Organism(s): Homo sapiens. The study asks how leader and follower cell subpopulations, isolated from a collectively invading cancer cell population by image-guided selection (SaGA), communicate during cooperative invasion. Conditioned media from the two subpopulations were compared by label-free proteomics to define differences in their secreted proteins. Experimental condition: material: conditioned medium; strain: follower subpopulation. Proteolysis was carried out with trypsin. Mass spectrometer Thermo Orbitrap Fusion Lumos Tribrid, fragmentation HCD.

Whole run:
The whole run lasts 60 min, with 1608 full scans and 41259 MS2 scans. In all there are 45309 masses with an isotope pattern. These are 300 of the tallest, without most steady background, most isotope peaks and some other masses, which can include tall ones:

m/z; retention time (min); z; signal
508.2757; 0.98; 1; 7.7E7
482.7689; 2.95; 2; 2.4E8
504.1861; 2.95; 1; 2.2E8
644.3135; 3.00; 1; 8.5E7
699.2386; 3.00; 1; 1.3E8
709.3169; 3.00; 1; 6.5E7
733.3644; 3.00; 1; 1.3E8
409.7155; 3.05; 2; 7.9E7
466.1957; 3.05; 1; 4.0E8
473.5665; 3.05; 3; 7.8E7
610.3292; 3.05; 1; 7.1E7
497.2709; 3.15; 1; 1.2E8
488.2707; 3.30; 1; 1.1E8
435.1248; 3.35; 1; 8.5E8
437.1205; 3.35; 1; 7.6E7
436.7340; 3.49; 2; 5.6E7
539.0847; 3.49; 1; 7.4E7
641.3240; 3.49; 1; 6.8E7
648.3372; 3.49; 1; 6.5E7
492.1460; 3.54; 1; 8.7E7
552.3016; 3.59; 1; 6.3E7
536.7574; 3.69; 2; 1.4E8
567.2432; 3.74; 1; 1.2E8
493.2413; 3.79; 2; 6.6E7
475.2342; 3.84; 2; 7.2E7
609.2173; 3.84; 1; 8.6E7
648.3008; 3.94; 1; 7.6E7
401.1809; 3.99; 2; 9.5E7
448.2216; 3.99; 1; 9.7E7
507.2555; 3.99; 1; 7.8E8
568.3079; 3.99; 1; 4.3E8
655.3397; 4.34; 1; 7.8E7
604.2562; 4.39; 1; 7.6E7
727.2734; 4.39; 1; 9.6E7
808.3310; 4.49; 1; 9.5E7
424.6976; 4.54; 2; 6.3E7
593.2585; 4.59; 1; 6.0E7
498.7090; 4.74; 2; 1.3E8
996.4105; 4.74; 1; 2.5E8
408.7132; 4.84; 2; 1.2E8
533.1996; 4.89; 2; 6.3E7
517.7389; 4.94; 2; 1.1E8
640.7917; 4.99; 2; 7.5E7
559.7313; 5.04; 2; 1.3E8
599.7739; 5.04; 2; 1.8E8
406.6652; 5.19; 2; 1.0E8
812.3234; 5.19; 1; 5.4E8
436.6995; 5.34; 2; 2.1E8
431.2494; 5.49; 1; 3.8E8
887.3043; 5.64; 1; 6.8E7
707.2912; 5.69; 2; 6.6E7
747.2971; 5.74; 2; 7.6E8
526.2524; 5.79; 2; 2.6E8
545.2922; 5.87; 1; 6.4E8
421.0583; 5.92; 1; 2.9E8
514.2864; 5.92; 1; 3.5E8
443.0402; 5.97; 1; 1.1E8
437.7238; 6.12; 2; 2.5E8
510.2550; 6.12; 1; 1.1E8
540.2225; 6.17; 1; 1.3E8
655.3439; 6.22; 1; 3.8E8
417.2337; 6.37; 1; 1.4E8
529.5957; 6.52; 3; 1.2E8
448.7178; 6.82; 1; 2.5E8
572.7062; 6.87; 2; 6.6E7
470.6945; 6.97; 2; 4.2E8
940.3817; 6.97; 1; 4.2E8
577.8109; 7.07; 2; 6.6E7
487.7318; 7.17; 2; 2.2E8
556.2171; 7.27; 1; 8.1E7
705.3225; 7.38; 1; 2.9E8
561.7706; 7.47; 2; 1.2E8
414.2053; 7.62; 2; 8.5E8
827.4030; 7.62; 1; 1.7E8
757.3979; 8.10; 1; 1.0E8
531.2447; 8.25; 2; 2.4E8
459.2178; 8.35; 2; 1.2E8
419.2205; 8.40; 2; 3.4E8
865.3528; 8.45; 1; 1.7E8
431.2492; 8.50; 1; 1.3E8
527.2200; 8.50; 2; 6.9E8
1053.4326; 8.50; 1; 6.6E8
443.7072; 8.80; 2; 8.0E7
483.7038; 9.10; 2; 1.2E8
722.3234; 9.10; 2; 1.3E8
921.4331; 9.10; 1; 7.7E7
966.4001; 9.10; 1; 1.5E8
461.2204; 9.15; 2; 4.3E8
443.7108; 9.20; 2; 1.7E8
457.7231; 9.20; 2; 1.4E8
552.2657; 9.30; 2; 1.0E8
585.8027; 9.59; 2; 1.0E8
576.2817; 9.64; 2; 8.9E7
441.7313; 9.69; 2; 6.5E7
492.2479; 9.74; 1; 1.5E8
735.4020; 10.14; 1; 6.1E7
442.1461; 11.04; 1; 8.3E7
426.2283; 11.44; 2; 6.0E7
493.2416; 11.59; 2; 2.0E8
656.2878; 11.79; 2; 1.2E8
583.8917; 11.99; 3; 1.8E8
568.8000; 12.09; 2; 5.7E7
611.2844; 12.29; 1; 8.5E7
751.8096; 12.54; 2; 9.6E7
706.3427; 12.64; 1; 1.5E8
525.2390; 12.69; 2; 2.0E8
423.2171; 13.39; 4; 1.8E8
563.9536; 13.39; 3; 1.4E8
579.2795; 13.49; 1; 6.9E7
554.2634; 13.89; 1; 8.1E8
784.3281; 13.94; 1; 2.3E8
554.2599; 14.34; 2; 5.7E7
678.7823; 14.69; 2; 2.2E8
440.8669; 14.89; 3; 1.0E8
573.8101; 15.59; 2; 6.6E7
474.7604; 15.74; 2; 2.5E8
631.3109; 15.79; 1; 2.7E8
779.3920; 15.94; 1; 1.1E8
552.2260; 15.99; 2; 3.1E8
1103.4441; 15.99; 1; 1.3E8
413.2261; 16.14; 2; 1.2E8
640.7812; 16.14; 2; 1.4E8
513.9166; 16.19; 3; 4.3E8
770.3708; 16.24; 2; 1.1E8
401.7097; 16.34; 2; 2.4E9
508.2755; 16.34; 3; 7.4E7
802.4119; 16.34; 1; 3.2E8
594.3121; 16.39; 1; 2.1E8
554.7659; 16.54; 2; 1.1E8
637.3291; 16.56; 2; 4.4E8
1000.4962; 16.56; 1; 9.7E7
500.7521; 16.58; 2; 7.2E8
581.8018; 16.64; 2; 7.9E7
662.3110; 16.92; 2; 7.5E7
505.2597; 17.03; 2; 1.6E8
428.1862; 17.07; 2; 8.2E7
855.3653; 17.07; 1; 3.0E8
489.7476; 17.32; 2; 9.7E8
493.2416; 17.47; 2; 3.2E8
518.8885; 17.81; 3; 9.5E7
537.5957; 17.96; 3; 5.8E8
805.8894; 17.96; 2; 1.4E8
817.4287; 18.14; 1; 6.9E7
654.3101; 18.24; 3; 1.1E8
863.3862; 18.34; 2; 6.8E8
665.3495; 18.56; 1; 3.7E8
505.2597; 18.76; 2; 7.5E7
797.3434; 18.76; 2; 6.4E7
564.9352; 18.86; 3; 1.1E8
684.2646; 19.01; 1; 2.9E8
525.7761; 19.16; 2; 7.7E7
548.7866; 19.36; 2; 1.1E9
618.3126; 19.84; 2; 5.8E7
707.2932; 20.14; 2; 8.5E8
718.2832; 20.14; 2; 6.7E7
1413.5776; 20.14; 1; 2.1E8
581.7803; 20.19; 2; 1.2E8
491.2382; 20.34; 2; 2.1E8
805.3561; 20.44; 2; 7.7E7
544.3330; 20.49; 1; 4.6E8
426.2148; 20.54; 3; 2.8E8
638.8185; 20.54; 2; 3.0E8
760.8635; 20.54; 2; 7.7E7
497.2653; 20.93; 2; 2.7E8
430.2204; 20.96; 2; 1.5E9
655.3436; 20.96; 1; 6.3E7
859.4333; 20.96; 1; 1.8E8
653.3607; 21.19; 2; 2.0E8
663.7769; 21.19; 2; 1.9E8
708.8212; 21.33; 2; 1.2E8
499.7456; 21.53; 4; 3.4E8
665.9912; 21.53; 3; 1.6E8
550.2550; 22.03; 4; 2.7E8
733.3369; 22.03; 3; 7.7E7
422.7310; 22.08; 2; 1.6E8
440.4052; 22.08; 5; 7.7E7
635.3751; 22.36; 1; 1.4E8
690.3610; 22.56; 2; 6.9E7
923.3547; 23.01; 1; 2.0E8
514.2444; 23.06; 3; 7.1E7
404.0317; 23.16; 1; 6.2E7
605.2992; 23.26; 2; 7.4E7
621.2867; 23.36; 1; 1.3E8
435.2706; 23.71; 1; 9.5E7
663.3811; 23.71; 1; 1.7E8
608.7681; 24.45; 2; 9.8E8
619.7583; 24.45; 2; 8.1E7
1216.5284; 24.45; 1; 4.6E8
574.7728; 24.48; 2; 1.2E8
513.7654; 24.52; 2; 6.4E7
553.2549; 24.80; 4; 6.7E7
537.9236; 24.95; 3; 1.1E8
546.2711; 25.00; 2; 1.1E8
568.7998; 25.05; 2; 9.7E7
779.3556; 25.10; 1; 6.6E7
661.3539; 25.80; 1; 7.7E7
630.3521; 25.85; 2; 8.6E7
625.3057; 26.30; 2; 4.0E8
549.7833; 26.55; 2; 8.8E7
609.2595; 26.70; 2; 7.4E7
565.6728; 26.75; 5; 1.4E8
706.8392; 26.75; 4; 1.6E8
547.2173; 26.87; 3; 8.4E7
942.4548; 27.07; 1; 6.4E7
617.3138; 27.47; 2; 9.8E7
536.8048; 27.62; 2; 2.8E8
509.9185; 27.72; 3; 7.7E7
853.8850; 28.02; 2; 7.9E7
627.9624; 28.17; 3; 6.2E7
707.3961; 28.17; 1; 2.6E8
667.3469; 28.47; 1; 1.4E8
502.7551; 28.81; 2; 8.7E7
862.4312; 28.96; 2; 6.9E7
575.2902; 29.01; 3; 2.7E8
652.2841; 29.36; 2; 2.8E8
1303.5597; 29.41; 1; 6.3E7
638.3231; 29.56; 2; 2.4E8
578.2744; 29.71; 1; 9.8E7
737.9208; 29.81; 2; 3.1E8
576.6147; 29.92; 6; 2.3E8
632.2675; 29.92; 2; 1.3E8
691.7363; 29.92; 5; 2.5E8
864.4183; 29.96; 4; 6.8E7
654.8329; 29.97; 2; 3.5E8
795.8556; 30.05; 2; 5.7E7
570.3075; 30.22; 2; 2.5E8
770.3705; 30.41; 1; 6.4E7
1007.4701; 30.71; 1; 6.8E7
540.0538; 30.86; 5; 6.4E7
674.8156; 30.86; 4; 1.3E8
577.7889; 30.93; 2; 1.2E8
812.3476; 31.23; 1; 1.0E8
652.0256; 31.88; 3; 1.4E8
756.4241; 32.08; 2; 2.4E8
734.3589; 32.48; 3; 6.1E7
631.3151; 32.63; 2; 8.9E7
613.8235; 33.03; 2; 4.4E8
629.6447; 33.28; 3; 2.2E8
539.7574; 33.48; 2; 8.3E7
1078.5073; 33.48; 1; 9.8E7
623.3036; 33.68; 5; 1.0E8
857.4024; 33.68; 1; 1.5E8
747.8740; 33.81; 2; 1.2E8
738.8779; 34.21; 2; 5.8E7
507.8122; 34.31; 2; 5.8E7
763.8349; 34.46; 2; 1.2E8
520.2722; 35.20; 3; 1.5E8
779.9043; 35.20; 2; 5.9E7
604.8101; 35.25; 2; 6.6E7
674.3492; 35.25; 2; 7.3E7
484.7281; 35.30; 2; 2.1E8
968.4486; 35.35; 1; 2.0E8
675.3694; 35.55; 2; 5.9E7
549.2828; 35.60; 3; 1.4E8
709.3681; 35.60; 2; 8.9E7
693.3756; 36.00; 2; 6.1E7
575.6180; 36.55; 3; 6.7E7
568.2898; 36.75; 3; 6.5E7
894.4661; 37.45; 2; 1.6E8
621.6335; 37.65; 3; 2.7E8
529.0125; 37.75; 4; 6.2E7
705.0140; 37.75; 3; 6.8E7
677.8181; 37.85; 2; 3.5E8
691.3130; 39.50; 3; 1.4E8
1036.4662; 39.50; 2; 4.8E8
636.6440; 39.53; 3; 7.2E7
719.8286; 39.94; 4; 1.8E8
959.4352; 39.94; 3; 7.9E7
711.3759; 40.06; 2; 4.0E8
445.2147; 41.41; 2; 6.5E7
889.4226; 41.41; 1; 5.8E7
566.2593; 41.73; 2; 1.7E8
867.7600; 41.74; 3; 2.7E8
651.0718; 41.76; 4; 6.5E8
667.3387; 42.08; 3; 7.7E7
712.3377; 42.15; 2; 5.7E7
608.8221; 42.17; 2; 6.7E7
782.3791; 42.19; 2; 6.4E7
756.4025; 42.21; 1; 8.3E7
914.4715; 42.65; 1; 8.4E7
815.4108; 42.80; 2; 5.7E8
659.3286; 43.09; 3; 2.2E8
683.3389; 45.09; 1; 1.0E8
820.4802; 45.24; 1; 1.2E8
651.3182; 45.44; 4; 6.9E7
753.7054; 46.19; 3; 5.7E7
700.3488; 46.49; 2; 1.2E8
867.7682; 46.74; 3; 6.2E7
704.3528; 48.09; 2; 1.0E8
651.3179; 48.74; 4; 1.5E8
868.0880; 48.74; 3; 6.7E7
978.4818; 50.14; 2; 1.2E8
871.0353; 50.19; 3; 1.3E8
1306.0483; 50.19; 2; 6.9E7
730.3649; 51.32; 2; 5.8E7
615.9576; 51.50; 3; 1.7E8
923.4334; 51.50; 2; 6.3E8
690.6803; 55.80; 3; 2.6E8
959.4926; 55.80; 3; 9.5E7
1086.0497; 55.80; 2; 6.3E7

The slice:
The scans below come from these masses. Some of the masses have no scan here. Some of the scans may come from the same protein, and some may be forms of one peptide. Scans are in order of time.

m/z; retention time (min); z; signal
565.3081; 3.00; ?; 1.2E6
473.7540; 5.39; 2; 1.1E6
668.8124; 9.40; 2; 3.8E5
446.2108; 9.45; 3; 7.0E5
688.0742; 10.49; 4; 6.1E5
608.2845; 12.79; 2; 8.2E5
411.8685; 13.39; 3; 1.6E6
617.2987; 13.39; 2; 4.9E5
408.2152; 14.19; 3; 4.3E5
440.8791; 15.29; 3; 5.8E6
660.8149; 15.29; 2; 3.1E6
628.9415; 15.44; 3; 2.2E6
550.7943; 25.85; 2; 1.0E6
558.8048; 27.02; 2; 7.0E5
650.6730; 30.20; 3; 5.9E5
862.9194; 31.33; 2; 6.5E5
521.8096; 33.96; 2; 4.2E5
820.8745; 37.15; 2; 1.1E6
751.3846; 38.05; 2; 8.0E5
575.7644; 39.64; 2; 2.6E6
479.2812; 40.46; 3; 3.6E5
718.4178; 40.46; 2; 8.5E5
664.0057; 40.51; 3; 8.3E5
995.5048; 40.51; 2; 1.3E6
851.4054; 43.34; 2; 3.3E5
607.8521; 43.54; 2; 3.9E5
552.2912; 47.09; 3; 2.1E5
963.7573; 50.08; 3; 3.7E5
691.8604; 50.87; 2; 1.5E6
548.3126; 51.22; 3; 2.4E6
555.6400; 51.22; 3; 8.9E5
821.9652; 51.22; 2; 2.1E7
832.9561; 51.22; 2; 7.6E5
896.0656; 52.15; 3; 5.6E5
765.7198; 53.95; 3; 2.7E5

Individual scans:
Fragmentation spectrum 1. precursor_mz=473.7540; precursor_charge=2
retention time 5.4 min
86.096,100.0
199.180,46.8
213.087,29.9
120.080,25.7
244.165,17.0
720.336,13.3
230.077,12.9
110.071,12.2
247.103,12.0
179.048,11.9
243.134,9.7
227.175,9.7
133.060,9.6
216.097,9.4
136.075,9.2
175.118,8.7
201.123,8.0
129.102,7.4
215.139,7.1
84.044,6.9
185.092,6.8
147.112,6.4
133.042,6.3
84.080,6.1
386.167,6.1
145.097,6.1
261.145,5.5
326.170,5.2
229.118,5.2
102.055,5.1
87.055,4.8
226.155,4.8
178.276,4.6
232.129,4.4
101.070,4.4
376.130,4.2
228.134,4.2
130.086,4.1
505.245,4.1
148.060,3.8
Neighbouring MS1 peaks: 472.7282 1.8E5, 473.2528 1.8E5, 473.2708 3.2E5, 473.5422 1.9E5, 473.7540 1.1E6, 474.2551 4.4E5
Match: LISQC[Carbamidomethyl]TPK
Est. probability: 0.65
From: Malate dehydrogenase, mitochondrial (MDH2, P40926), if the peptide is right
Fragment ions: 147.112 y(1), 244.165 y(2), 505.245 y(4), 720.336 y(6), 227.175 b(2), 129.102 y(1)-18, 130.086 y(1)-17, 226.155 y(2)-18, 199.180 a(2), 201.123 int(IS), 216.097 int(SQ), 376.130 int(SQC[Carbamidomethyl]), 84.044 imm Q-17, 84.080 imm K-17, 86.096 imm L/I, 101.070 imm Q, 133.042 imm C(cam)

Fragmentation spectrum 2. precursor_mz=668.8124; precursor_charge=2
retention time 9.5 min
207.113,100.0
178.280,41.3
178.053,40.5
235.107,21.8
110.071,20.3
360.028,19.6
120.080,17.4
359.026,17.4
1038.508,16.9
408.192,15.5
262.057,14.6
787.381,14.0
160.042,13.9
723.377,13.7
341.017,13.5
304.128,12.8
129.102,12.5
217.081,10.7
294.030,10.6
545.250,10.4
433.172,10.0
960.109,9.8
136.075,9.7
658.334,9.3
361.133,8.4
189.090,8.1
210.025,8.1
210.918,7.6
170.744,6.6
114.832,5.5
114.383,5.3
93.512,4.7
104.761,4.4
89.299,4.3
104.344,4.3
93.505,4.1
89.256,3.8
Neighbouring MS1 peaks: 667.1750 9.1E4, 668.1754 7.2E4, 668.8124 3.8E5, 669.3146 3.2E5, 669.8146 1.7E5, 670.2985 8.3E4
Match: SFSEVELHNM[Oxidation]K
Est. probability: 0.99
From: Dystroglycan 1 (DAG1, Q14118)
Fragment ions: 408.192 y(3), 545.250 y(4), 658.334 y(5), 787.381 y(6), 235.107 b(2), 129.102 y(1)-18, 723.377 y(6)-64, 304.128 b(3)-18, 433.172 b(4)-18, 207.113 a(2), 217.081 int(SE), 110.071 imm H, 120.080 imm F

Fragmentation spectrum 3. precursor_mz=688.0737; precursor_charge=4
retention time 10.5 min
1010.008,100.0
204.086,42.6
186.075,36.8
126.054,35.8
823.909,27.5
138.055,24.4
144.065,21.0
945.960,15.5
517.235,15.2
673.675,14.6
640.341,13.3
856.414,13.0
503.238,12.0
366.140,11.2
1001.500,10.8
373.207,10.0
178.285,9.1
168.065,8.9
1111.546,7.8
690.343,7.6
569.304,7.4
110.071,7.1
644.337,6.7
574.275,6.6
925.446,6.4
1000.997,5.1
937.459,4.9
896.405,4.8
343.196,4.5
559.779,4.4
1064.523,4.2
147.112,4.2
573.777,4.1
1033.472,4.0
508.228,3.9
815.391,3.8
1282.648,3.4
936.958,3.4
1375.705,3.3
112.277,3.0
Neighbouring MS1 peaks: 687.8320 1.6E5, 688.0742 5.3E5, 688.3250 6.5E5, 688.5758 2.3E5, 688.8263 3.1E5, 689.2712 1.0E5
Match: RVPSEAPPTEVPDRDPEK, carrying O-linked sugar of composition HexNAc2Hex2 (+730.264 Da) at an undetermined site
Est. probability: 0.90
From: Dystroglycan 1 (DAG1, Q14118)
Fragment ions: 147.112 y(1), 373.207 y(3), 644.337 y(5), 856.414 y(7), 690.343 y(12)^2, 569.304 b(5), 640.341 b(6), 823.909 b(15)^2, 936.958 b(17)^2, 815.391 b(15)-17^2, 138.055 HexNAc fragment oxonium, 144.065 HexNAc fragment oxonium, 168.065 HexNAc-2H2O oxonium, 186.075 HexNAc-H2O oxonium, 204.086 HexNAc oxonium, 366.140 HexHexNAc oxonium, 673.675 Y0^3, 1010.008 Y0^2, 1111.546 Y1^2, 937.459 b(17)^2 13C

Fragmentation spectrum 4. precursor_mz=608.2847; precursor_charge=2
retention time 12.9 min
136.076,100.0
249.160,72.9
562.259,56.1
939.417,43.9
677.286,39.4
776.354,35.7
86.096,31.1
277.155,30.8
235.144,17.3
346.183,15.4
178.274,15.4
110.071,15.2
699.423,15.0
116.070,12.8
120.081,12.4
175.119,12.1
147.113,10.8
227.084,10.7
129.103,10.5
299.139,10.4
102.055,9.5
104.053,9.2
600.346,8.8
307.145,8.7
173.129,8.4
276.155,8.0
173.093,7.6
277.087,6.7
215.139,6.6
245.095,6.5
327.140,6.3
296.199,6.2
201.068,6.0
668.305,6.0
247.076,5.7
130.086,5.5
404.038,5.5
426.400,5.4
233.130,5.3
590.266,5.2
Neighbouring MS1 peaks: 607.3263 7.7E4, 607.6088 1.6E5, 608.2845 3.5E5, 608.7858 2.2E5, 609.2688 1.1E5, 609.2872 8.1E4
Match: LYYVDSEGNR
Est. probability: 0.99
From: Proteasome subunit beta type-5 (PSMB5, P28074)
Fragment ions: 175.119 y(1), 346.183 y(3), 562.259 y(5), 677.286 y(6), 776.354 y(7), 939.417 y(8), 277.155 b(2), 249.160 a(2), 86.096 imm L/I, 102.055 imm E, 136.076 imm Y

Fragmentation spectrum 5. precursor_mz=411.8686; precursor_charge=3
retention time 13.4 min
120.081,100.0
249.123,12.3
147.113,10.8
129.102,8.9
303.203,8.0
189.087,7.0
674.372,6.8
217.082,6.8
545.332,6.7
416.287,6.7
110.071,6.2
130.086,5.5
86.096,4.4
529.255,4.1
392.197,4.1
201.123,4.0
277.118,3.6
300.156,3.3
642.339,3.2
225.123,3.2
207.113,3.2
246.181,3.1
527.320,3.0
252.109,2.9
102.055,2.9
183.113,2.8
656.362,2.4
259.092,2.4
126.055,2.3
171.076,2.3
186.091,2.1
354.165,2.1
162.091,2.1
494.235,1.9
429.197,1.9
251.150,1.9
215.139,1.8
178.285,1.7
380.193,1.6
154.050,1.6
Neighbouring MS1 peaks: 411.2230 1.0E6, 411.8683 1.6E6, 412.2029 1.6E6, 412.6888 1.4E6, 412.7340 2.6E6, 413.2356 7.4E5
Match: FSEVELHNMK
Est. probability: 0.75
From: Dystroglycan 1 (DAG1, Q14118), if the peptide is right
Fragment ions: 147.113 y(1), 392.197 y(3), 529.255 y(4), 642.339 y(5), 129.102 y(1)-18, 130.086 y(1)-17, 207.113 a(2), 189.087 int(SE-28), 217.082 int(SE), 251.150 int(LH), 252.109 int(HN), 380.193 int(ELH), 494.235 int(ELHN), 86.096 imm L/I, 102.055 imm E, 110.071 imm H, 120.081 imm F

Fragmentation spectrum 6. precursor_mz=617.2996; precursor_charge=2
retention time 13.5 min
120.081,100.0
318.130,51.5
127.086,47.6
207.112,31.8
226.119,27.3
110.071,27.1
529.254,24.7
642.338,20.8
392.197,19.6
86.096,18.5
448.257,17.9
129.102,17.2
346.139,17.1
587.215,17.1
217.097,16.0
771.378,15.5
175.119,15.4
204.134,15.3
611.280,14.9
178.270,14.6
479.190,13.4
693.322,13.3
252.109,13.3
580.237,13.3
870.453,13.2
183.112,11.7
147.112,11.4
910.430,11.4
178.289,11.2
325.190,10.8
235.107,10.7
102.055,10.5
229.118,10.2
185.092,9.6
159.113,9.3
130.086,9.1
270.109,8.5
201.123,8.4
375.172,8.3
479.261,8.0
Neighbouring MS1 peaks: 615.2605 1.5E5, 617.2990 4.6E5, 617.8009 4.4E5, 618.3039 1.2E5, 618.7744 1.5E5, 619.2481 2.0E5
Match: FSEVELHNMK
Est. probability: 0.99
From: Dystroglycan 1 (DAG1, Q14118)
Fragment ions: 147.112 y(1), 392.197 y(3), 529.254 y(4), 642.338 y(5), 771.378 y(6), 870.453 y(7), 235.107 b(2), 129.102 y(1)-18, 130.086 y(1)-17, 375.172 y(3)-17, 217.097 b(2)-18, 346.139 b(3)-18, 207.112 a(2), 201.123 int(EV-28), 229.118 int(EV), 252.109 int(HN), 479.261 int(VELH), 86.096 imm L/I, 102.055 imm E, 110.071 imm H, 120.081 imm F

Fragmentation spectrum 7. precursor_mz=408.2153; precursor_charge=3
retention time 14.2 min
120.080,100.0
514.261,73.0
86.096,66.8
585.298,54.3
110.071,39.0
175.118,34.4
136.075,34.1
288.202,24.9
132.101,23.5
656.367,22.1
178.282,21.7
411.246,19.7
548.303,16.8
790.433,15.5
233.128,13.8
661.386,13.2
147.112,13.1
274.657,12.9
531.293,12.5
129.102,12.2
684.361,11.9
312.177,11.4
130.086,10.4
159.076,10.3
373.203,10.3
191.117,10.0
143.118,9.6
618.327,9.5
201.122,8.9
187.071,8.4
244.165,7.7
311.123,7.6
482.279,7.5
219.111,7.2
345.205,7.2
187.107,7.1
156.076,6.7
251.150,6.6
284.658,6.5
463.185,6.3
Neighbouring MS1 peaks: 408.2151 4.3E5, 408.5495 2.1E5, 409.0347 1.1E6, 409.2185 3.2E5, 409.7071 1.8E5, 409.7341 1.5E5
Match: VDAFEIHVHR
Est. probability: 0.99
From: Dystroglycan 1 (DAG1, Q14118)
Fragment ions: 175.118 y(1), 312.177 y(2), 411.246 y(3), 548.303 y(4), 274.657 y(4)^2, 661.386 y(5), 790.433 y(6), 187.107 a(2), 159.076 int(DA-28), 187.071 int(DA), 191.117 int(AF-28), 219.111 int(AF), 251.150 int(IH), 463.185 int(DAFE), 86.096 imm L/I, 110.071 imm H, 120.080 imm F

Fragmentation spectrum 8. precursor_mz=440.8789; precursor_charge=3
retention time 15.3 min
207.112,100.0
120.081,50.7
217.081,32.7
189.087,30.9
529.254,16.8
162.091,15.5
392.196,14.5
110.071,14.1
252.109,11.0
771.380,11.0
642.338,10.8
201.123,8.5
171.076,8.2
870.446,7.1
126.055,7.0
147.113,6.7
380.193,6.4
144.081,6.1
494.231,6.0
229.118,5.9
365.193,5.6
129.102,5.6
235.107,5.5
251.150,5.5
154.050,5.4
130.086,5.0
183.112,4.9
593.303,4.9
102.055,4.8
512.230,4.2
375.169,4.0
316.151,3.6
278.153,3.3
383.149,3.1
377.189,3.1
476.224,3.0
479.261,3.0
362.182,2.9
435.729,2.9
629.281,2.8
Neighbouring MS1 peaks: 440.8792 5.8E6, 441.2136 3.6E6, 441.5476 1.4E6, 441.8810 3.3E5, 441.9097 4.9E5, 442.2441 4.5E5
Compared with scan 2, the neutral mass is about 16.00 Da lighter. Recurring here: that scan's b(2). Moved by the same mass: that scan's y(3) to 392.196, y(4) to 529.254, y(5) to 642.338, y(6) to 771.380.
Match: SFSEVELHNMK
Est. probability: 0.99
From: Dystroglycan 1 (DAG1, Q14118)
Fragment ions: 147.113 y(1), 278.153 y(2), 392.196 y(3), 529.254 y(4), 642.338 y(5), 771.380 y(6), 870.446 y(7), 435.729 y(7)^2, 235.107 b(2), 129.102 y(1)-18, 130.086 y(1)-17, 375.169 y(3)-17, 512.230 y(4)-17, 377.189 y(6)-18^2, 207.112 a(2), 189.087 int(SE-28), 201.123 int(EV-28), 217.081 int(SE), 229.118 int(EV), 251.150 int(LH), 252.109 int(HN), 316.151 int(SEV), 362.182 int(ELH-18), 365.193 int(LHN), 380.193 int(ELH), 383.149 int(HNM), 479.261 int(VELH), 494.231 int(ELHN), 102.055 imm E, 110.071 imm H, 120.081 imm F

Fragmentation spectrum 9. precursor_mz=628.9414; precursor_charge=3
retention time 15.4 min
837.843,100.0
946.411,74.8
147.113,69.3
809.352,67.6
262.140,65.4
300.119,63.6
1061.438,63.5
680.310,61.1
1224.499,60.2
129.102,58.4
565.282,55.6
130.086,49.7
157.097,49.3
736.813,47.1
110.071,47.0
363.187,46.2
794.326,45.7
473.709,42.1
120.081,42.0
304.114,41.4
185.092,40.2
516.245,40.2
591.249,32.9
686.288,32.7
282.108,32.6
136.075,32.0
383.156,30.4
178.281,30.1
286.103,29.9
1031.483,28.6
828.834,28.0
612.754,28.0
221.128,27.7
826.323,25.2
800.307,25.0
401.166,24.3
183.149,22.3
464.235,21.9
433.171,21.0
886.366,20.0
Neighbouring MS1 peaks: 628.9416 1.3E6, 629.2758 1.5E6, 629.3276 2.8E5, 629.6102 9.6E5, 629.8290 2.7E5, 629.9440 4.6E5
Match: IPSDTFYDHEDTTTDK
Est. probability: 0.99
From: Dystroglycan 1 (DAG1, Q14118)
Fragment ions: 147.113 y(1), 262.140 y(2), 363.187 y(3), 464.235 y(4), 565.282 y(5), 680.310 y(6), 809.352 y(7), 946.411 y(8), 473.709 y(8)^2, 1061.438 y(9), 1224.499 y(10), 612.754 y(10)^2, 686.288 y(11)^2, 736.813 y(12)^2, 794.326 y(13)^2, 837.843 y(14)^2, 886.366 y(15)^2, 591.249 y(15)^3, 129.102 y(1)-18, 130.086 y(1)-17, 828.834 y(14)-18^2, 183.149 a(2), 157.097 int(PS-28), 185.092 int(PS), 282.108 int(PSD-18), 286.103 int(SDT-18), 300.119 int(PSD), 304.114 int(SDT), 401.166 int(PSDT), 110.071 imm H, 120.081 imm F, 136.075 imm Y

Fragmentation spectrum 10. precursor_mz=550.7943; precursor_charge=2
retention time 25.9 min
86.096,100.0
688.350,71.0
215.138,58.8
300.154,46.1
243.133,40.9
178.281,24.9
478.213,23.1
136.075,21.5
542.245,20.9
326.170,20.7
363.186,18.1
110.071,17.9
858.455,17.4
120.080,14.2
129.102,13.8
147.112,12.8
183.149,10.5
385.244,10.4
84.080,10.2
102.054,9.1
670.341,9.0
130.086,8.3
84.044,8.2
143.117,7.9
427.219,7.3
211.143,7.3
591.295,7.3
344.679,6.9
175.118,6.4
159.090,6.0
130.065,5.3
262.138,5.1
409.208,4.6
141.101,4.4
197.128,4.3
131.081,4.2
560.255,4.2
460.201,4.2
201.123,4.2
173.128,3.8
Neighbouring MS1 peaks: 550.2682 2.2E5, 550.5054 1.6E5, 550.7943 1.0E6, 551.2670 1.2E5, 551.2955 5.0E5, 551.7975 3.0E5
Match: LEGLPLDTDK
Est. probability: 0.99
From: Dystroglycan 1 (DAG1, Q14118)
Fragment ions: 147.112 y(1), 262.138 y(2), 363.186 y(3), 478.213 y(4), 591.295 y(5), 688.350 y(6), 344.679 y(6)^2, 858.455 y(8), 243.133 b(2), 300.154 b(3), 129.102 y(1)-18, 130.086 y(1)-17, 460.201 y(4)-18, 670.341 y(6)-18, 215.138 a(2), 183.149 int(LP-28), 211.143 int(LP), 326.170 int(PLD), 427.219 int(PLDT), 542.245 int(PLDTD), 84.044 imm E-18, 84.080 imm K-17, 86.096 imm L/I, 102.054 imm E

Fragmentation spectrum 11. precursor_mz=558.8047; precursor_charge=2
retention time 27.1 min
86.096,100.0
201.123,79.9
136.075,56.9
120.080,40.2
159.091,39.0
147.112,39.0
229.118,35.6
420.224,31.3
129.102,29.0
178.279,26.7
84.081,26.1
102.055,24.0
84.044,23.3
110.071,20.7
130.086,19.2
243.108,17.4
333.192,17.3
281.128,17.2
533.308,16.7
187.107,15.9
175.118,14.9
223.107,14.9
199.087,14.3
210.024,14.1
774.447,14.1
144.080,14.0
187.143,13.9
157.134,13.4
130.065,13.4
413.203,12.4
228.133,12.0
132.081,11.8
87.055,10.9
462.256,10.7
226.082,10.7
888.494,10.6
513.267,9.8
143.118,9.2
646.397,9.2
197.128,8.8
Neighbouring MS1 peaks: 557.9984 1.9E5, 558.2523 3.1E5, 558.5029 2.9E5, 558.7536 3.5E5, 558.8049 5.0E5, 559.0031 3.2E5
Match: VENGALLSWK
Est. probability: 0.99
From: Dystroglycan 1 (DAG1, Q14118)
Fragment ions: 147.112 y(1), 333.192 y(2), 420.224 y(3), 533.308 y(4), 646.397 y(5), 774.447 y(7), 888.494 y(8), 229.118 b(2), 129.102 y(1)-18, 130.086 y(1)-17, 201.123 a(2), 243.108 int(NGA), 84.044 imm E-18, 84.081 imm K-17, 86.096 imm L/I, 87.055 imm N, 102.055 imm E, 159.091 imm W

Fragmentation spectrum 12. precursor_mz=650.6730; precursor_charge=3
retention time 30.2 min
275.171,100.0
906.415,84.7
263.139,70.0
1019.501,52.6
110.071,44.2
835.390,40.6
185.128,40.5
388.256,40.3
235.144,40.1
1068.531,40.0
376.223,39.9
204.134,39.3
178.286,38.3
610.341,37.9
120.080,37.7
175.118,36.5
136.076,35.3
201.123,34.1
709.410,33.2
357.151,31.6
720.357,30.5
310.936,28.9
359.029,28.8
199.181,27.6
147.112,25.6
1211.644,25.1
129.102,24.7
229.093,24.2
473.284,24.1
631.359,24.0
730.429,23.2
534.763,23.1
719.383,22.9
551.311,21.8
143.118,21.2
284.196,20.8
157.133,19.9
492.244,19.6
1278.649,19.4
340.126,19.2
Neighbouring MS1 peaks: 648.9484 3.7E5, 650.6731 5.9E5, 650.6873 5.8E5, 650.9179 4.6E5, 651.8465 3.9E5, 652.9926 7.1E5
Match: ILSEASAPIPHDGNLYPR
Est. probability: 0.60
From: Syntenin-1 (SDCBP, O00560), if the peptide is right
Fragment ions: 175.118 y(1), 719.383 y(6), 534.763 y(9)^2, 1278.649 y(11), 199.181 a(2), 110.071 imm H, 136.076 imm Y

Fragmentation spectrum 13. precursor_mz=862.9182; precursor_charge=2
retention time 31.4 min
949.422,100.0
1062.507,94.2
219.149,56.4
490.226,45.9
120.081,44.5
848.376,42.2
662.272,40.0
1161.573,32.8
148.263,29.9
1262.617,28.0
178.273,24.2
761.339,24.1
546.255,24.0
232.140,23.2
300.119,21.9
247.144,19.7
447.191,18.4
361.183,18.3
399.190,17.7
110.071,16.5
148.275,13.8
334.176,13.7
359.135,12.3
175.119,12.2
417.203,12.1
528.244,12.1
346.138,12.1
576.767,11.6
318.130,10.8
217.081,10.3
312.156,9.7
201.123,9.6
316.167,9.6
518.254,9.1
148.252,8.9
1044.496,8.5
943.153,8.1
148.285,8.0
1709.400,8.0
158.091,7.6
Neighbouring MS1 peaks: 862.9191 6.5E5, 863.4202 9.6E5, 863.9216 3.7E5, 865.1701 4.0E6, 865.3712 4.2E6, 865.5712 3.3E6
Match: VFSETVITSVGDEEGR
Est. probability: 0.99
From: Dickkopf-related protein 3 (DKK3, Q9UBP4)
Fragment ions: 175.119 y(1), 232.140 y(2), 361.183 y(3), 490.226 y(4), 662.272 y(6), 761.339 y(7), 848.376 y(8), 949.422 y(9), 1062.507 y(10), 1161.573 y(11), 1262.617 y(12), 247.144 b(2), 334.176 b(3), 158.091 y(1)-17, 1044.496 y(10)-18, 316.167 b(3)-18, 546.255 b(5)-18, 219.149 a(2), 201.123 int(TV), 217.081 int(SE), 300.119 int(SET-18), 318.130 int(SET), 120.081 imm F

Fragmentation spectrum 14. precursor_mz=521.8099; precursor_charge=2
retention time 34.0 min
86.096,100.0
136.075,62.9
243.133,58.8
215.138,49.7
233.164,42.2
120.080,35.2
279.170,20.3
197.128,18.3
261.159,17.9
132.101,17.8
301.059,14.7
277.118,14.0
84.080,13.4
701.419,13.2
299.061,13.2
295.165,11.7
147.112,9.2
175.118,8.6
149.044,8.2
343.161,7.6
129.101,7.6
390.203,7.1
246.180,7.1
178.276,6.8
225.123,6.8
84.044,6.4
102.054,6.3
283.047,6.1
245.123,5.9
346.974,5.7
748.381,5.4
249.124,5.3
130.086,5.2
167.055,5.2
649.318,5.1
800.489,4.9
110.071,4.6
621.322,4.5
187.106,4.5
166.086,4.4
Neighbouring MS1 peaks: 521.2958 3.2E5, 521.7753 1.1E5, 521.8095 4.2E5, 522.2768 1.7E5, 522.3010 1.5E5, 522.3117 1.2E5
Match: ELVGGLDIVK
Est. probability: 0.70
From: Glutaredoxin-3 (GLRX3, O76003), if the peptide is right
Fragment ions: 147.112 y(1), 246.180 y(2), 701.419 y(7), 800.489 y(8), 243.133 b(2), 129.101 y(1)-18, 130.086 y(1)-17, 225.123 b(2)-18, 102.054 a(1), 215.138 a(2), 343.161 int(GGLD), 84.044 imm E-18, 84.080 imm K-17, 86.096 imm L/I

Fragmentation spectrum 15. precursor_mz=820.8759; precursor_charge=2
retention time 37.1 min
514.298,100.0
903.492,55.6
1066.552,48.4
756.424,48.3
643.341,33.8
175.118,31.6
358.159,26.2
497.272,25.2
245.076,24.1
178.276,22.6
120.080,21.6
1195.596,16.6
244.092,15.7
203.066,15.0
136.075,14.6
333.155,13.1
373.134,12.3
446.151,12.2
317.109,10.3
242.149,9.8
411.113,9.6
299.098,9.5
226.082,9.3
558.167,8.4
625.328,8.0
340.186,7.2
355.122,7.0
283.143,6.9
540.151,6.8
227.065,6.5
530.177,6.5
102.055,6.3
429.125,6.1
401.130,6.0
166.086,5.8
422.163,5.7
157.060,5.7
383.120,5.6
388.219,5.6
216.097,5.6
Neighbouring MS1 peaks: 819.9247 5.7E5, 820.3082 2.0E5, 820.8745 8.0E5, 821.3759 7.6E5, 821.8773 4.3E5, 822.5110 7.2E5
Match: SDNEEYFIEPLER
Est. probability: 0.99
From: A disintegrin and metalloproteinase with thrombospondin motifs 3 (ADAMTS3, O15072)
Fragment ions: 175.118 y(1), 514.298 y(4), 643.341 y(5), 756.424 y(6), 903.492 y(7), 1066.552 y(8), 1195.596 y(9), 203.066 b(2), 317.109 b(3), 446.151 b(4), 497.272 y(4)-17, 625.328 y(5)-18, 299.098 b(3)-18, 429.125 b(4)-17, 558.167 b(5)-17, 216.097 int(NE-28), 226.082 int(NE-18), 244.092 int(NE), 340.186 int(IEP), 355.122 int(NEE-18), 373.134 int(NEE), 102.055 imm E, 120.080 imm F, 136.075 imm Y

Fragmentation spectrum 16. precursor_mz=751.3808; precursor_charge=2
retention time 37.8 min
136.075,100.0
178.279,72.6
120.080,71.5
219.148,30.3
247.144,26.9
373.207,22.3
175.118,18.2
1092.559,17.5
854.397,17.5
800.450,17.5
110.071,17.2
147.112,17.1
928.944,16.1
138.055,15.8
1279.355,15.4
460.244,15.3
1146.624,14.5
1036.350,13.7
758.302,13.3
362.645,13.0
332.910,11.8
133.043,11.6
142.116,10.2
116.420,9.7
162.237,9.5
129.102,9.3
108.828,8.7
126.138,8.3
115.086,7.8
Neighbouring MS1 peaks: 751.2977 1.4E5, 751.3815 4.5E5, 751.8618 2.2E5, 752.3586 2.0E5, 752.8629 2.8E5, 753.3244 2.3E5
Match: VFYYEILNSPEK
Est. probability: 0.99
From: 14-3-3 protein zeta/delta (YWHAZ, P63104) (or a close relative)
Fragment ions: 147.112 y(1), 373.207 y(3), 460.244 y(4), 800.450 y(7), 1092.559 y(9), 247.144 b(2), 129.102 y(1)-18, 219.148 a(2), 120.080 imm F, 136.075 imm Y

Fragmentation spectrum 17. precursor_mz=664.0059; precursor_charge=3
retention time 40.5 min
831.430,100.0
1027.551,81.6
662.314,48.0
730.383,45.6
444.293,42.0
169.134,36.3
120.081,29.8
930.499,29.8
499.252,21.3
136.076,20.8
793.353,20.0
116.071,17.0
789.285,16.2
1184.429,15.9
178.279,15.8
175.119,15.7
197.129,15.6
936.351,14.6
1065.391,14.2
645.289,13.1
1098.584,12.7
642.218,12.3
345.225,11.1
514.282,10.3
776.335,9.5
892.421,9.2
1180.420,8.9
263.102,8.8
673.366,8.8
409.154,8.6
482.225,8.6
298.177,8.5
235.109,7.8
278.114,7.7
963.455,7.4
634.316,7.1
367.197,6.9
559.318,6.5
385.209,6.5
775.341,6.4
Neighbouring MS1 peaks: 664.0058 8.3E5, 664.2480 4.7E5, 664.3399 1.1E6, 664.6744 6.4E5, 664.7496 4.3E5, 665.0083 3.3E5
Match: PSSINYMVAPVTGNDVGIR
Est. probability: 0.99
From: Syntenin-1 (SDCBP, O00560)
Fragment ions: 175.119 y(1), 345.225 y(3), 444.293 y(4), 559.318 y(5), 673.366 y(6), 730.383 y(7), 831.430 y(8), 930.499 y(9), 1027.551 y(10), 514.282 y(10)^2, 1098.584 y(11), 385.209 b(4), 499.252 b(5), 662.314 b(6), 793.353 b(7), 892.421 b(8), 963.455 b(9), 367.197 b(4)-18, 482.225 b(5)-17, 645.289 b(6)-17, 775.341 b(7)-18, 776.335 b(7)-17, 634.316 a(6), 169.134 int(PV-28), 197.129 int(PV), 278.114 int(NY), 298.177 int(PVT), 409.154 int(NYM), 136.076 imm Y

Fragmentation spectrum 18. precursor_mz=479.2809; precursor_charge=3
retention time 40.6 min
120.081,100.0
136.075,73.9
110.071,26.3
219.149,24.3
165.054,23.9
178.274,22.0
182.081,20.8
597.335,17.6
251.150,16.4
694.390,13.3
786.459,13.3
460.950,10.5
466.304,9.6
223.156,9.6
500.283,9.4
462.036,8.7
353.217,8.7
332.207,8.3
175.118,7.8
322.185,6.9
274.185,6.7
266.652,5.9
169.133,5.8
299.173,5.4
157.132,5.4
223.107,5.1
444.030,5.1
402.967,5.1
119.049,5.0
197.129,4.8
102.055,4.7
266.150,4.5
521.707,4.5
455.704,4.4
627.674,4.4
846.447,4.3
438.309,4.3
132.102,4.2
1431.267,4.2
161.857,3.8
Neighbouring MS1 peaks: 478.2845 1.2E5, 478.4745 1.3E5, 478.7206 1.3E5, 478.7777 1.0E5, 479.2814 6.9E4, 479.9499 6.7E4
Match: PVVGIIYPPPEVR
Est. probability: 0.99
From: Splicing factor 3A subunit 1 (SF3A1, Q15459)
Fragment ions: 175.118 y(1), 274.185 y(2), 500.283 y(4), 597.335 y(5), 299.173 y(5)^2, 694.390 y(6), 197.129 b(2), 353.217 b(4), 466.304 b(5), 169.133 a(2), 438.309 a(5), 102.055 imm E, 136.075 imm Y

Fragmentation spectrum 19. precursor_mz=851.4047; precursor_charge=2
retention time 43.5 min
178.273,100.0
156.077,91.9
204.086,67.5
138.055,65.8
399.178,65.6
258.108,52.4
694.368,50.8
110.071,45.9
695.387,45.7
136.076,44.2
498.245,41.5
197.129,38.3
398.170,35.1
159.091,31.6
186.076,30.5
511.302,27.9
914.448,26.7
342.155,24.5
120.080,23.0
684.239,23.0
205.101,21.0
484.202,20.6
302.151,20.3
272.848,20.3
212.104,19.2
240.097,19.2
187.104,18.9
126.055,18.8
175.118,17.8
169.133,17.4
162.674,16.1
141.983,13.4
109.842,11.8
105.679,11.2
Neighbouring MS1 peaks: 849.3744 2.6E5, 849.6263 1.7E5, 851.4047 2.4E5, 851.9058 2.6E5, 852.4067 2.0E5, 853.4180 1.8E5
Match: EGAMSAQLGYPVVGWH
Est. probability: 0.90
From: Dystroglycan 1 (DAG1, Q14118)
Fragment ions: 156.077 y(1), 342.155 y(2), 399.178 y(3), 498.245 y(4), 694.368 y(6), 914.448 y(8), 258.108 b(3), 240.097 b(3)-18, 169.133 int(PV-28), 197.129 int(PV), 110.071 imm H, 136.076 imm Y, 159.091 imm W

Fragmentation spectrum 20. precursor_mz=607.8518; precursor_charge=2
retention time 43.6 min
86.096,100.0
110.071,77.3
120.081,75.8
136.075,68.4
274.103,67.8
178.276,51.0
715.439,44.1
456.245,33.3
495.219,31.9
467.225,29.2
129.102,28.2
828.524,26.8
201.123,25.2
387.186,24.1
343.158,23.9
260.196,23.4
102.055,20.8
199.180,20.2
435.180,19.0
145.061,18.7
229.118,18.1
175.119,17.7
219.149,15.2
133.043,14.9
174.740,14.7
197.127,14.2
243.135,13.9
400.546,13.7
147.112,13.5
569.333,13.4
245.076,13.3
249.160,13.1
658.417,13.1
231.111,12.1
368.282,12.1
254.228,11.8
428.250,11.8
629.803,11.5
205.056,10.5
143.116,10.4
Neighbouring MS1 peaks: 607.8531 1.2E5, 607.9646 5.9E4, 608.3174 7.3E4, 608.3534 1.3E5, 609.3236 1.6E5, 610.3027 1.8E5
Match: SGELIGGLDIIK
Est. probability: 0.99
From: Glutaredoxin-3 (GLRX3, O76003)
Fragment ions: 147.112 y(1), 260.196 y(2), 658.417 y(6), 715.439 y(7), 828.524 y(8), 145.061 b(2), 274.103 b(3), 387.186 b(4), 129.102 y(1)-18, 343.158 int(GGLD), 86.096 imm L/I, 102.055 imm E

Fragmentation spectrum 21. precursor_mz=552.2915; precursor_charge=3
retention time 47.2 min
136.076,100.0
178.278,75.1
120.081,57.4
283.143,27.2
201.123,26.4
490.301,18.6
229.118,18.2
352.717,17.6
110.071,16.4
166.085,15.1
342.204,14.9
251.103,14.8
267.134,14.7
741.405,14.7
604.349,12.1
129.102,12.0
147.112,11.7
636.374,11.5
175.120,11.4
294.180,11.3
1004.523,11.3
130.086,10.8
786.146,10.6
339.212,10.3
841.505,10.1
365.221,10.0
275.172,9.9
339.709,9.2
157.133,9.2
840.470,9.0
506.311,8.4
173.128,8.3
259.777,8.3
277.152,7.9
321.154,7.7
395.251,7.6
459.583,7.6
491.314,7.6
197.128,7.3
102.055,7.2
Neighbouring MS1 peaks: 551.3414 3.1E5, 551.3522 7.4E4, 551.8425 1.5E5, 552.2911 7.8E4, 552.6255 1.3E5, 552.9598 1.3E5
Match: YFDLIYVHNPVFK
Est. probability: 0.99
From: Hepatocyte growth factor receptor (MET, P08581)
Fragment ions: 147.112 y(1), 294.180 y(2), 197.128 y(3)^2, 490.301 y(4), 604.349 y(5), 741.405 y(6), 840.470 y(7), 129.102 y(1)-18, 130.086 y(1)-17, 277.152 y(2)-17, 283.143 a(2), 201.123 int(DL-28), 229.118 int(DL), 342.204 int(DLI), 110.071 imm H, 120.081 imm F, 136.076 imm Y

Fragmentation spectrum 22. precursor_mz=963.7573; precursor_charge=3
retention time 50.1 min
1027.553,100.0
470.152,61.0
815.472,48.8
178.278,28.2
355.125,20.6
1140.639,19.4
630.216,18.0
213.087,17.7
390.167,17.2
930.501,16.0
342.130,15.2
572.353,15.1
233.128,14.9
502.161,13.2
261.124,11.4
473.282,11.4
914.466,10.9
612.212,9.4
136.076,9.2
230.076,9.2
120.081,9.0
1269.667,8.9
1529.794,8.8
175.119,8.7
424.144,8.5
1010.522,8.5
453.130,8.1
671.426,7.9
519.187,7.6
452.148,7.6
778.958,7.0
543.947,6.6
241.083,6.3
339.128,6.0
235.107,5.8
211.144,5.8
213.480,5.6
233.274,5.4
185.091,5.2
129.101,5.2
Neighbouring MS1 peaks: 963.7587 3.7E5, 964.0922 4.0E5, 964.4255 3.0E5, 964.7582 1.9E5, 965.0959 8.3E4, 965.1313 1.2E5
Match: [Gln->pyro-Glu]-QENDFNPDEC[Carbamidomethyl]QPYELPDGSVVINAR
Est. probability: 0.99
From: Sialidase-1 (NEU1, Q99519)
Fragment ions: 175.119 y(1), 473.282 y(4), 572.353 y(5), 671.426 y(6), 815.472 y(8), 930.501 y(9), 1027.553 y(10), 1140.639 y(11), 1269.667 y(12), 1529.794 y(14), 241.083 b(2), 355.125 b(3), 470.152 b(4), 1010.522 y(10)-17, 453.130 b(4)-17, 213.087 a(2), 211.144 int(LP), 230.076 int(ND), 233.128 int(PY-28), 261.124 int(PY), 342.130 int(PDE), 390.167 int(PYE), 502.161 int(PDEC[Carbamidomethyl]), 630.216 int(PDEC[Carbamidomethyl]Q), 120.081 imm F, 136.076 imm Y

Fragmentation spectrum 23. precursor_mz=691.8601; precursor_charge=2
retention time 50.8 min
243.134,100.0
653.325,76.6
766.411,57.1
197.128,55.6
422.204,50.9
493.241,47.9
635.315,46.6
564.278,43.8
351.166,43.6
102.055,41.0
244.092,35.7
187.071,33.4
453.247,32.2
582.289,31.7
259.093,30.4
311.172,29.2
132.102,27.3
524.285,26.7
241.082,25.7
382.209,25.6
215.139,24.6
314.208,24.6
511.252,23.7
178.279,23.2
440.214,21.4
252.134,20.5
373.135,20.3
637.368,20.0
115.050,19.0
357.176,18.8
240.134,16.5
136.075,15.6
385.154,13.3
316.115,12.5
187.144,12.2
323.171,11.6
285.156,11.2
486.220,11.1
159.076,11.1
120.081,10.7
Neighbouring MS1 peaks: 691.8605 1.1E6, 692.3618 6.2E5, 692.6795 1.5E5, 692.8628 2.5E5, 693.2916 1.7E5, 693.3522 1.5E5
Match: EPAAAAAALLGGEEI
Est. probability: 0.90
From: Dickkopf-related protein 3 (DKK3, Q9UBP4)
Fragment ions: 132.102 y(1), 440.214 b(5), 511.252 b(6), 582.289 b(7), 653.325 b(8), 766.411 b(9), 243.134 y(2)-18, 486.220 y(5)-18, 351.166 b(4)-18, 422.204 b(5)-18, 493.241 b(6)-18, 564.278 b(7)-18, 635.315 b(8)-18, 102.055 a(1), 115.050 int(GG), 159.076 int(GE-28), 187.071 int(GE), 240.134 int(PAA), 241.082 int(EE-18), 244.092 int(GGE), 259.093 int(EE), 285.156 int(AAAA), 311.172 int(PAAA), 316.115 int(GEE), 357.176 int(LGGE), 373.135 int(GGEE), 382.209 int(PAAAA), 453.247 int(PAAAAA)

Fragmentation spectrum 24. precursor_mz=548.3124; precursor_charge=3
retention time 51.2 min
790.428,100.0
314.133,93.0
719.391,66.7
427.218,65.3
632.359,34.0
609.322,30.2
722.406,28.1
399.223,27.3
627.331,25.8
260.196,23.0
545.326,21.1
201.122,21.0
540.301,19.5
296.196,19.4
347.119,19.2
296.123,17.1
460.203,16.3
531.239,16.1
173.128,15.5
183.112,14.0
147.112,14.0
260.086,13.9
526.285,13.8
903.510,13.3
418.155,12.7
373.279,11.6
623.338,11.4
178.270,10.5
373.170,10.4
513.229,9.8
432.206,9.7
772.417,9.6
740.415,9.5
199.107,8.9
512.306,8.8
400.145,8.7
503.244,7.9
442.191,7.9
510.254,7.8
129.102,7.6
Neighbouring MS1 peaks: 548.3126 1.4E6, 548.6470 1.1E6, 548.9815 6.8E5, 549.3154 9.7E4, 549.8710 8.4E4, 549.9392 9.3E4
Match: VTIPTDLIASSGDIIK
Est. probability: 0.99
From: Dystroglycan 1 (DAG1, Q14118)
Fragment ions: 147.112 y(1), 260.196 y(2), 373.279 y(3), 545.326 y(5), 632.359 y(6), 719.391 y(7), 790.428 y(8), 903.510 y(9), 201.122 b(2), 512.306 b(5), 627.331 b(6), 740.415 b(7), 129.102 y(1)-18, 183.112 b(2)-18, 296.196 b(3)-18, 609.322 b(6)-18, 722.406 b(7)-18, 173.128 a(2), 199.107 int(PT), 260.086 int(SGD), 296.123 int(PTD-18), 314.133 int(PTD), 347.119 int(SSGD), 373.170 int(SGDI), 399.223 int(GDII), 427.218 int(IPTD), 540.301 int(PTDLI)

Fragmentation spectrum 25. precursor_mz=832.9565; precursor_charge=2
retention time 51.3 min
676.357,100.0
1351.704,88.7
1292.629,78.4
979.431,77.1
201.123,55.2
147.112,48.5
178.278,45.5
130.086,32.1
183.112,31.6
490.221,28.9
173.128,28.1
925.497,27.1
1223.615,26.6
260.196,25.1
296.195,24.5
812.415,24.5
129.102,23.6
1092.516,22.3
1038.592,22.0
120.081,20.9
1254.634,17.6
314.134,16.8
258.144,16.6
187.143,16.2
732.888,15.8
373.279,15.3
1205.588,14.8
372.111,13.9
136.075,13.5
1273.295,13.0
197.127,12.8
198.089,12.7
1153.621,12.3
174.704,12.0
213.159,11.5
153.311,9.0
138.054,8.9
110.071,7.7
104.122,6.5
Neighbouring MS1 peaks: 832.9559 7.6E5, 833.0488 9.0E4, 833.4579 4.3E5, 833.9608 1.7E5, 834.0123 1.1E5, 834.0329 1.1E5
Compared with scan 24, the neutral mass is about 21.98 Da heavier. The peaks in common include that scan's b(2), y(1), y(2) and y(3). Moved by the same mass: that scan's y(8) to 812.415, y(9) to 925.497.
Match: VTIPTDLIASSGDIIK with a sodium ion in place of a proton (+21.982 Da) (unlocalised)
Est. probability: 0.90
From: Dystroglycan 1 (DAG1, Q14118)
Fragment ions: 147.112 y(1), 260.196 y(2), 373.279 y(3), 812.415 y(8), 925.497 y(9), 1351.704 y(13), 676.357 y(13)^2, 732.888 y(14)^2, 201.123 b(2), 1292.629 b(13), 129.102 y(1)-18, 130.086 y(1)-17, 183.112 b(2)-18, 296.195 b(3)-18, 173.128 a(2), 314.134 int(PTD)

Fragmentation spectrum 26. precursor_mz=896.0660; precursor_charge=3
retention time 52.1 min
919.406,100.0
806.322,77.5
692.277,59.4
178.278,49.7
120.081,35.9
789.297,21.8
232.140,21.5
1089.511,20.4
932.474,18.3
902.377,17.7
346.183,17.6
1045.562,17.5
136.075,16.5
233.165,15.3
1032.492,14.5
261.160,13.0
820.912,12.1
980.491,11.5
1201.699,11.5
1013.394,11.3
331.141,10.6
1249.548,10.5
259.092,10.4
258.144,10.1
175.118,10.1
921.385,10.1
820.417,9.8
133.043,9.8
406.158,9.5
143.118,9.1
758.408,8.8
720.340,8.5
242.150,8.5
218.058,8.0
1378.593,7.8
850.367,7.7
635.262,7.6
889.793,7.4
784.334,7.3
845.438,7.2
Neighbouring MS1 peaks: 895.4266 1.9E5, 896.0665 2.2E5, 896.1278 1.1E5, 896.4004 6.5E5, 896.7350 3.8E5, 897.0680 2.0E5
Match: FLNSFEELQAEEC[Carbamidomethyl]GILNGC[Carbamidomethyl]ENGR
Est. probability: 0.99
From: Latent-transforming growth factor beta-binding protein 1 (LTBP1, Q14766)
Fragment ions: 175.118 y(1), 232.140 y(2), 346.183 y(3), 635.262 y(5), 692.277 y(6), 806.322 y(7), 919.406 y(8), 1032.492 y(9), 1089.511 y(10), 1249.548 y(11), 1378.593 y(12), 261.160 b(2), 789.297 y(7)-17, 902.377 y(8)-17, 720.340 b(6)-18, 850.367 b(7)-17, 233.165 a(2), 218.058 int(C[Carbamidomethyl]G), 242.150 int(LQ), 259.092 int(EE), 331.141 int(C[Carbamidomethyl]GI), 406.158 int(FEE), 120.081 imm F, 133.043 imm C(cam)

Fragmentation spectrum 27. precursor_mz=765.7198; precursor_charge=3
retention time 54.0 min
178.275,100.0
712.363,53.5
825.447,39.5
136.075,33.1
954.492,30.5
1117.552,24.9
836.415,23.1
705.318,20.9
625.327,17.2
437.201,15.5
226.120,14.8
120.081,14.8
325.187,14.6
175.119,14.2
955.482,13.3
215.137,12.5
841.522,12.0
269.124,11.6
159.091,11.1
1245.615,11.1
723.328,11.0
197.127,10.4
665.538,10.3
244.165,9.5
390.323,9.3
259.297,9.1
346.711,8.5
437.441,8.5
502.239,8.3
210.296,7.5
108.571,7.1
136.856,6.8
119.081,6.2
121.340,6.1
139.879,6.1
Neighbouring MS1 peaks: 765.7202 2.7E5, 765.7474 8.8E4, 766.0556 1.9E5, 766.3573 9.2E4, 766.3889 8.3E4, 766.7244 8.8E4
Match: EPLDPNGIITQYEISYSSIR
Est. probability: 0.90
From: Receptor-type tyrosine-protein phosphatase kappa (PTPRK, Q15262)
Fragment ions: 175.119 y(1), 625.327 y(5), 712.363 y(6), 825.447 y(7), 954.492 y(8), 1117.552 y(9), 1245.615 y(10), 723.328 b(7), 836.415 b(8), 437.201 b(4)-18, 705.318 b(7)-18, 197.127 int(IT-18), 215.137 int(IT), 269.124 int(PNG), 136.075 imm Y

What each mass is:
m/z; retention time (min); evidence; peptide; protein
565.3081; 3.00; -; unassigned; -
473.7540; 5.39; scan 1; LISQC[Carbamidomethyl]TPK (uncertain); MDH2, if the peptide is right
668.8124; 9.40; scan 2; SFSEVELHNM[Oxidation]K; DAG1
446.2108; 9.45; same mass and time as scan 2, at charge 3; SFSEVELHNM[Oxidation]K; DAG1
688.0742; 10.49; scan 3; RVPSEAPPTEVPDRDPEK with O-linked sugar of composition HexNAc2Hex2 (+730.264 Da) (unlocalised); DAG1
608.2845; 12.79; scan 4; LYYVDSEGNR; PSMB5
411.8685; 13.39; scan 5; FSEVELHNMK (uncertain); DAG1, if the peptide is right
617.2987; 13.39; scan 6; FSEVELHNMK; DAG1
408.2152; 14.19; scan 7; VDAFEIHVHR; DAG1
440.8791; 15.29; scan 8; SFSEVELHNMK; DAG1
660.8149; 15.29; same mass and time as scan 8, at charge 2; SFSEVELHNMK; DAG1
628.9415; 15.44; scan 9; IPSDTFYDHEDTTTDK; DAG1
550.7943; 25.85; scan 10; LEGLPLDTDK; DAG1
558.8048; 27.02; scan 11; VENGALLSWK; DAG1
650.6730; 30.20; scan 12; ILSEASAPIPHDGNLYPR (uncertain); SDCBP, if the peptide is right
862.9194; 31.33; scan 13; VFSETVITSVGDEEGR; DKK3
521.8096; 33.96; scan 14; ELVGGLDIVK (uncertain); GLRX3, if the peptide is right
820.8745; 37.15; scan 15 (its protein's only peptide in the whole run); SDNEEYFIEPLER; ADAMTS3 (rests on one peptide)
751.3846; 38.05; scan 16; VFYYEILNSPEK; YWHAZ (or a close relative)
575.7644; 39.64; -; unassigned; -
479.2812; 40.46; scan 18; PVVGIIYPPPEVR; SF3A1
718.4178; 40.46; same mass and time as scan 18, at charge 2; PVVGIIYPPPEVR; SF3A1
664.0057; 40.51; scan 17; PSSINYMVAPVTGNDVGIR; SDCBP
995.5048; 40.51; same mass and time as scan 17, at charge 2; PSSINYMVAPVTGNDVGIR; SDCBP
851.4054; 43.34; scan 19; EGAMSAQLGYPVVGWH; DAG1
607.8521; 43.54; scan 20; SGELIGGLDIIK; GLRX3
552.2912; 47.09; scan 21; YFDLIYVHNPVFK; MET
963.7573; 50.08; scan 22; [Gln->pyro-Glu]-QENDFNPDEC[Carbamidomethyl]QPYELPDGSVVINAR; NEU1
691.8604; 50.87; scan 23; EPAAAAAALLGGEEI; DKK3
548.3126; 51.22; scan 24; VTIPTDLIASSGDIIK; DAG1
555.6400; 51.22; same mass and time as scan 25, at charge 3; VTIPTDLIASSGDIIK and a sodium ion in place of a proton (+21.982 Da), position not fixed by the fragments; DAG1
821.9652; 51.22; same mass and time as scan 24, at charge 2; VTIPTDLIASSGDIIK; DAG1
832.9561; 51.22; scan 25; VTIPTDLIASSGDIIK with a sodium ion in place of a proton (+21.982 Da) (unlocalised); DAG1
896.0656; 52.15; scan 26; FLNSFEELQAEEC[Carbamidomethyl]GILNGC[Carbamidomethyl]ENGR; LTBP1
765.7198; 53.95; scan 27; EPLDPNGIITQYEISYSSIR; PTPRK

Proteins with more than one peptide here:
- Scans 2, 3, 6, 7, 8, 9, 10, 11, 19, 24 and 25: 9 peptides of Dystroglycan 1 (DAG1, Q14118). These scans cover residues 80-95, 117-126, 216-226, 252-261, 283-298, 518-533, 588-597 and 726-743 of its 895 residues. Scan 5 may belong here too.
- Scans 13 and 23: 2 peptides of Dickkopf-related protein 3 (DKK3, Q9UBP4). These scans cover residues 127-142 and 336-350 of its 350 residues.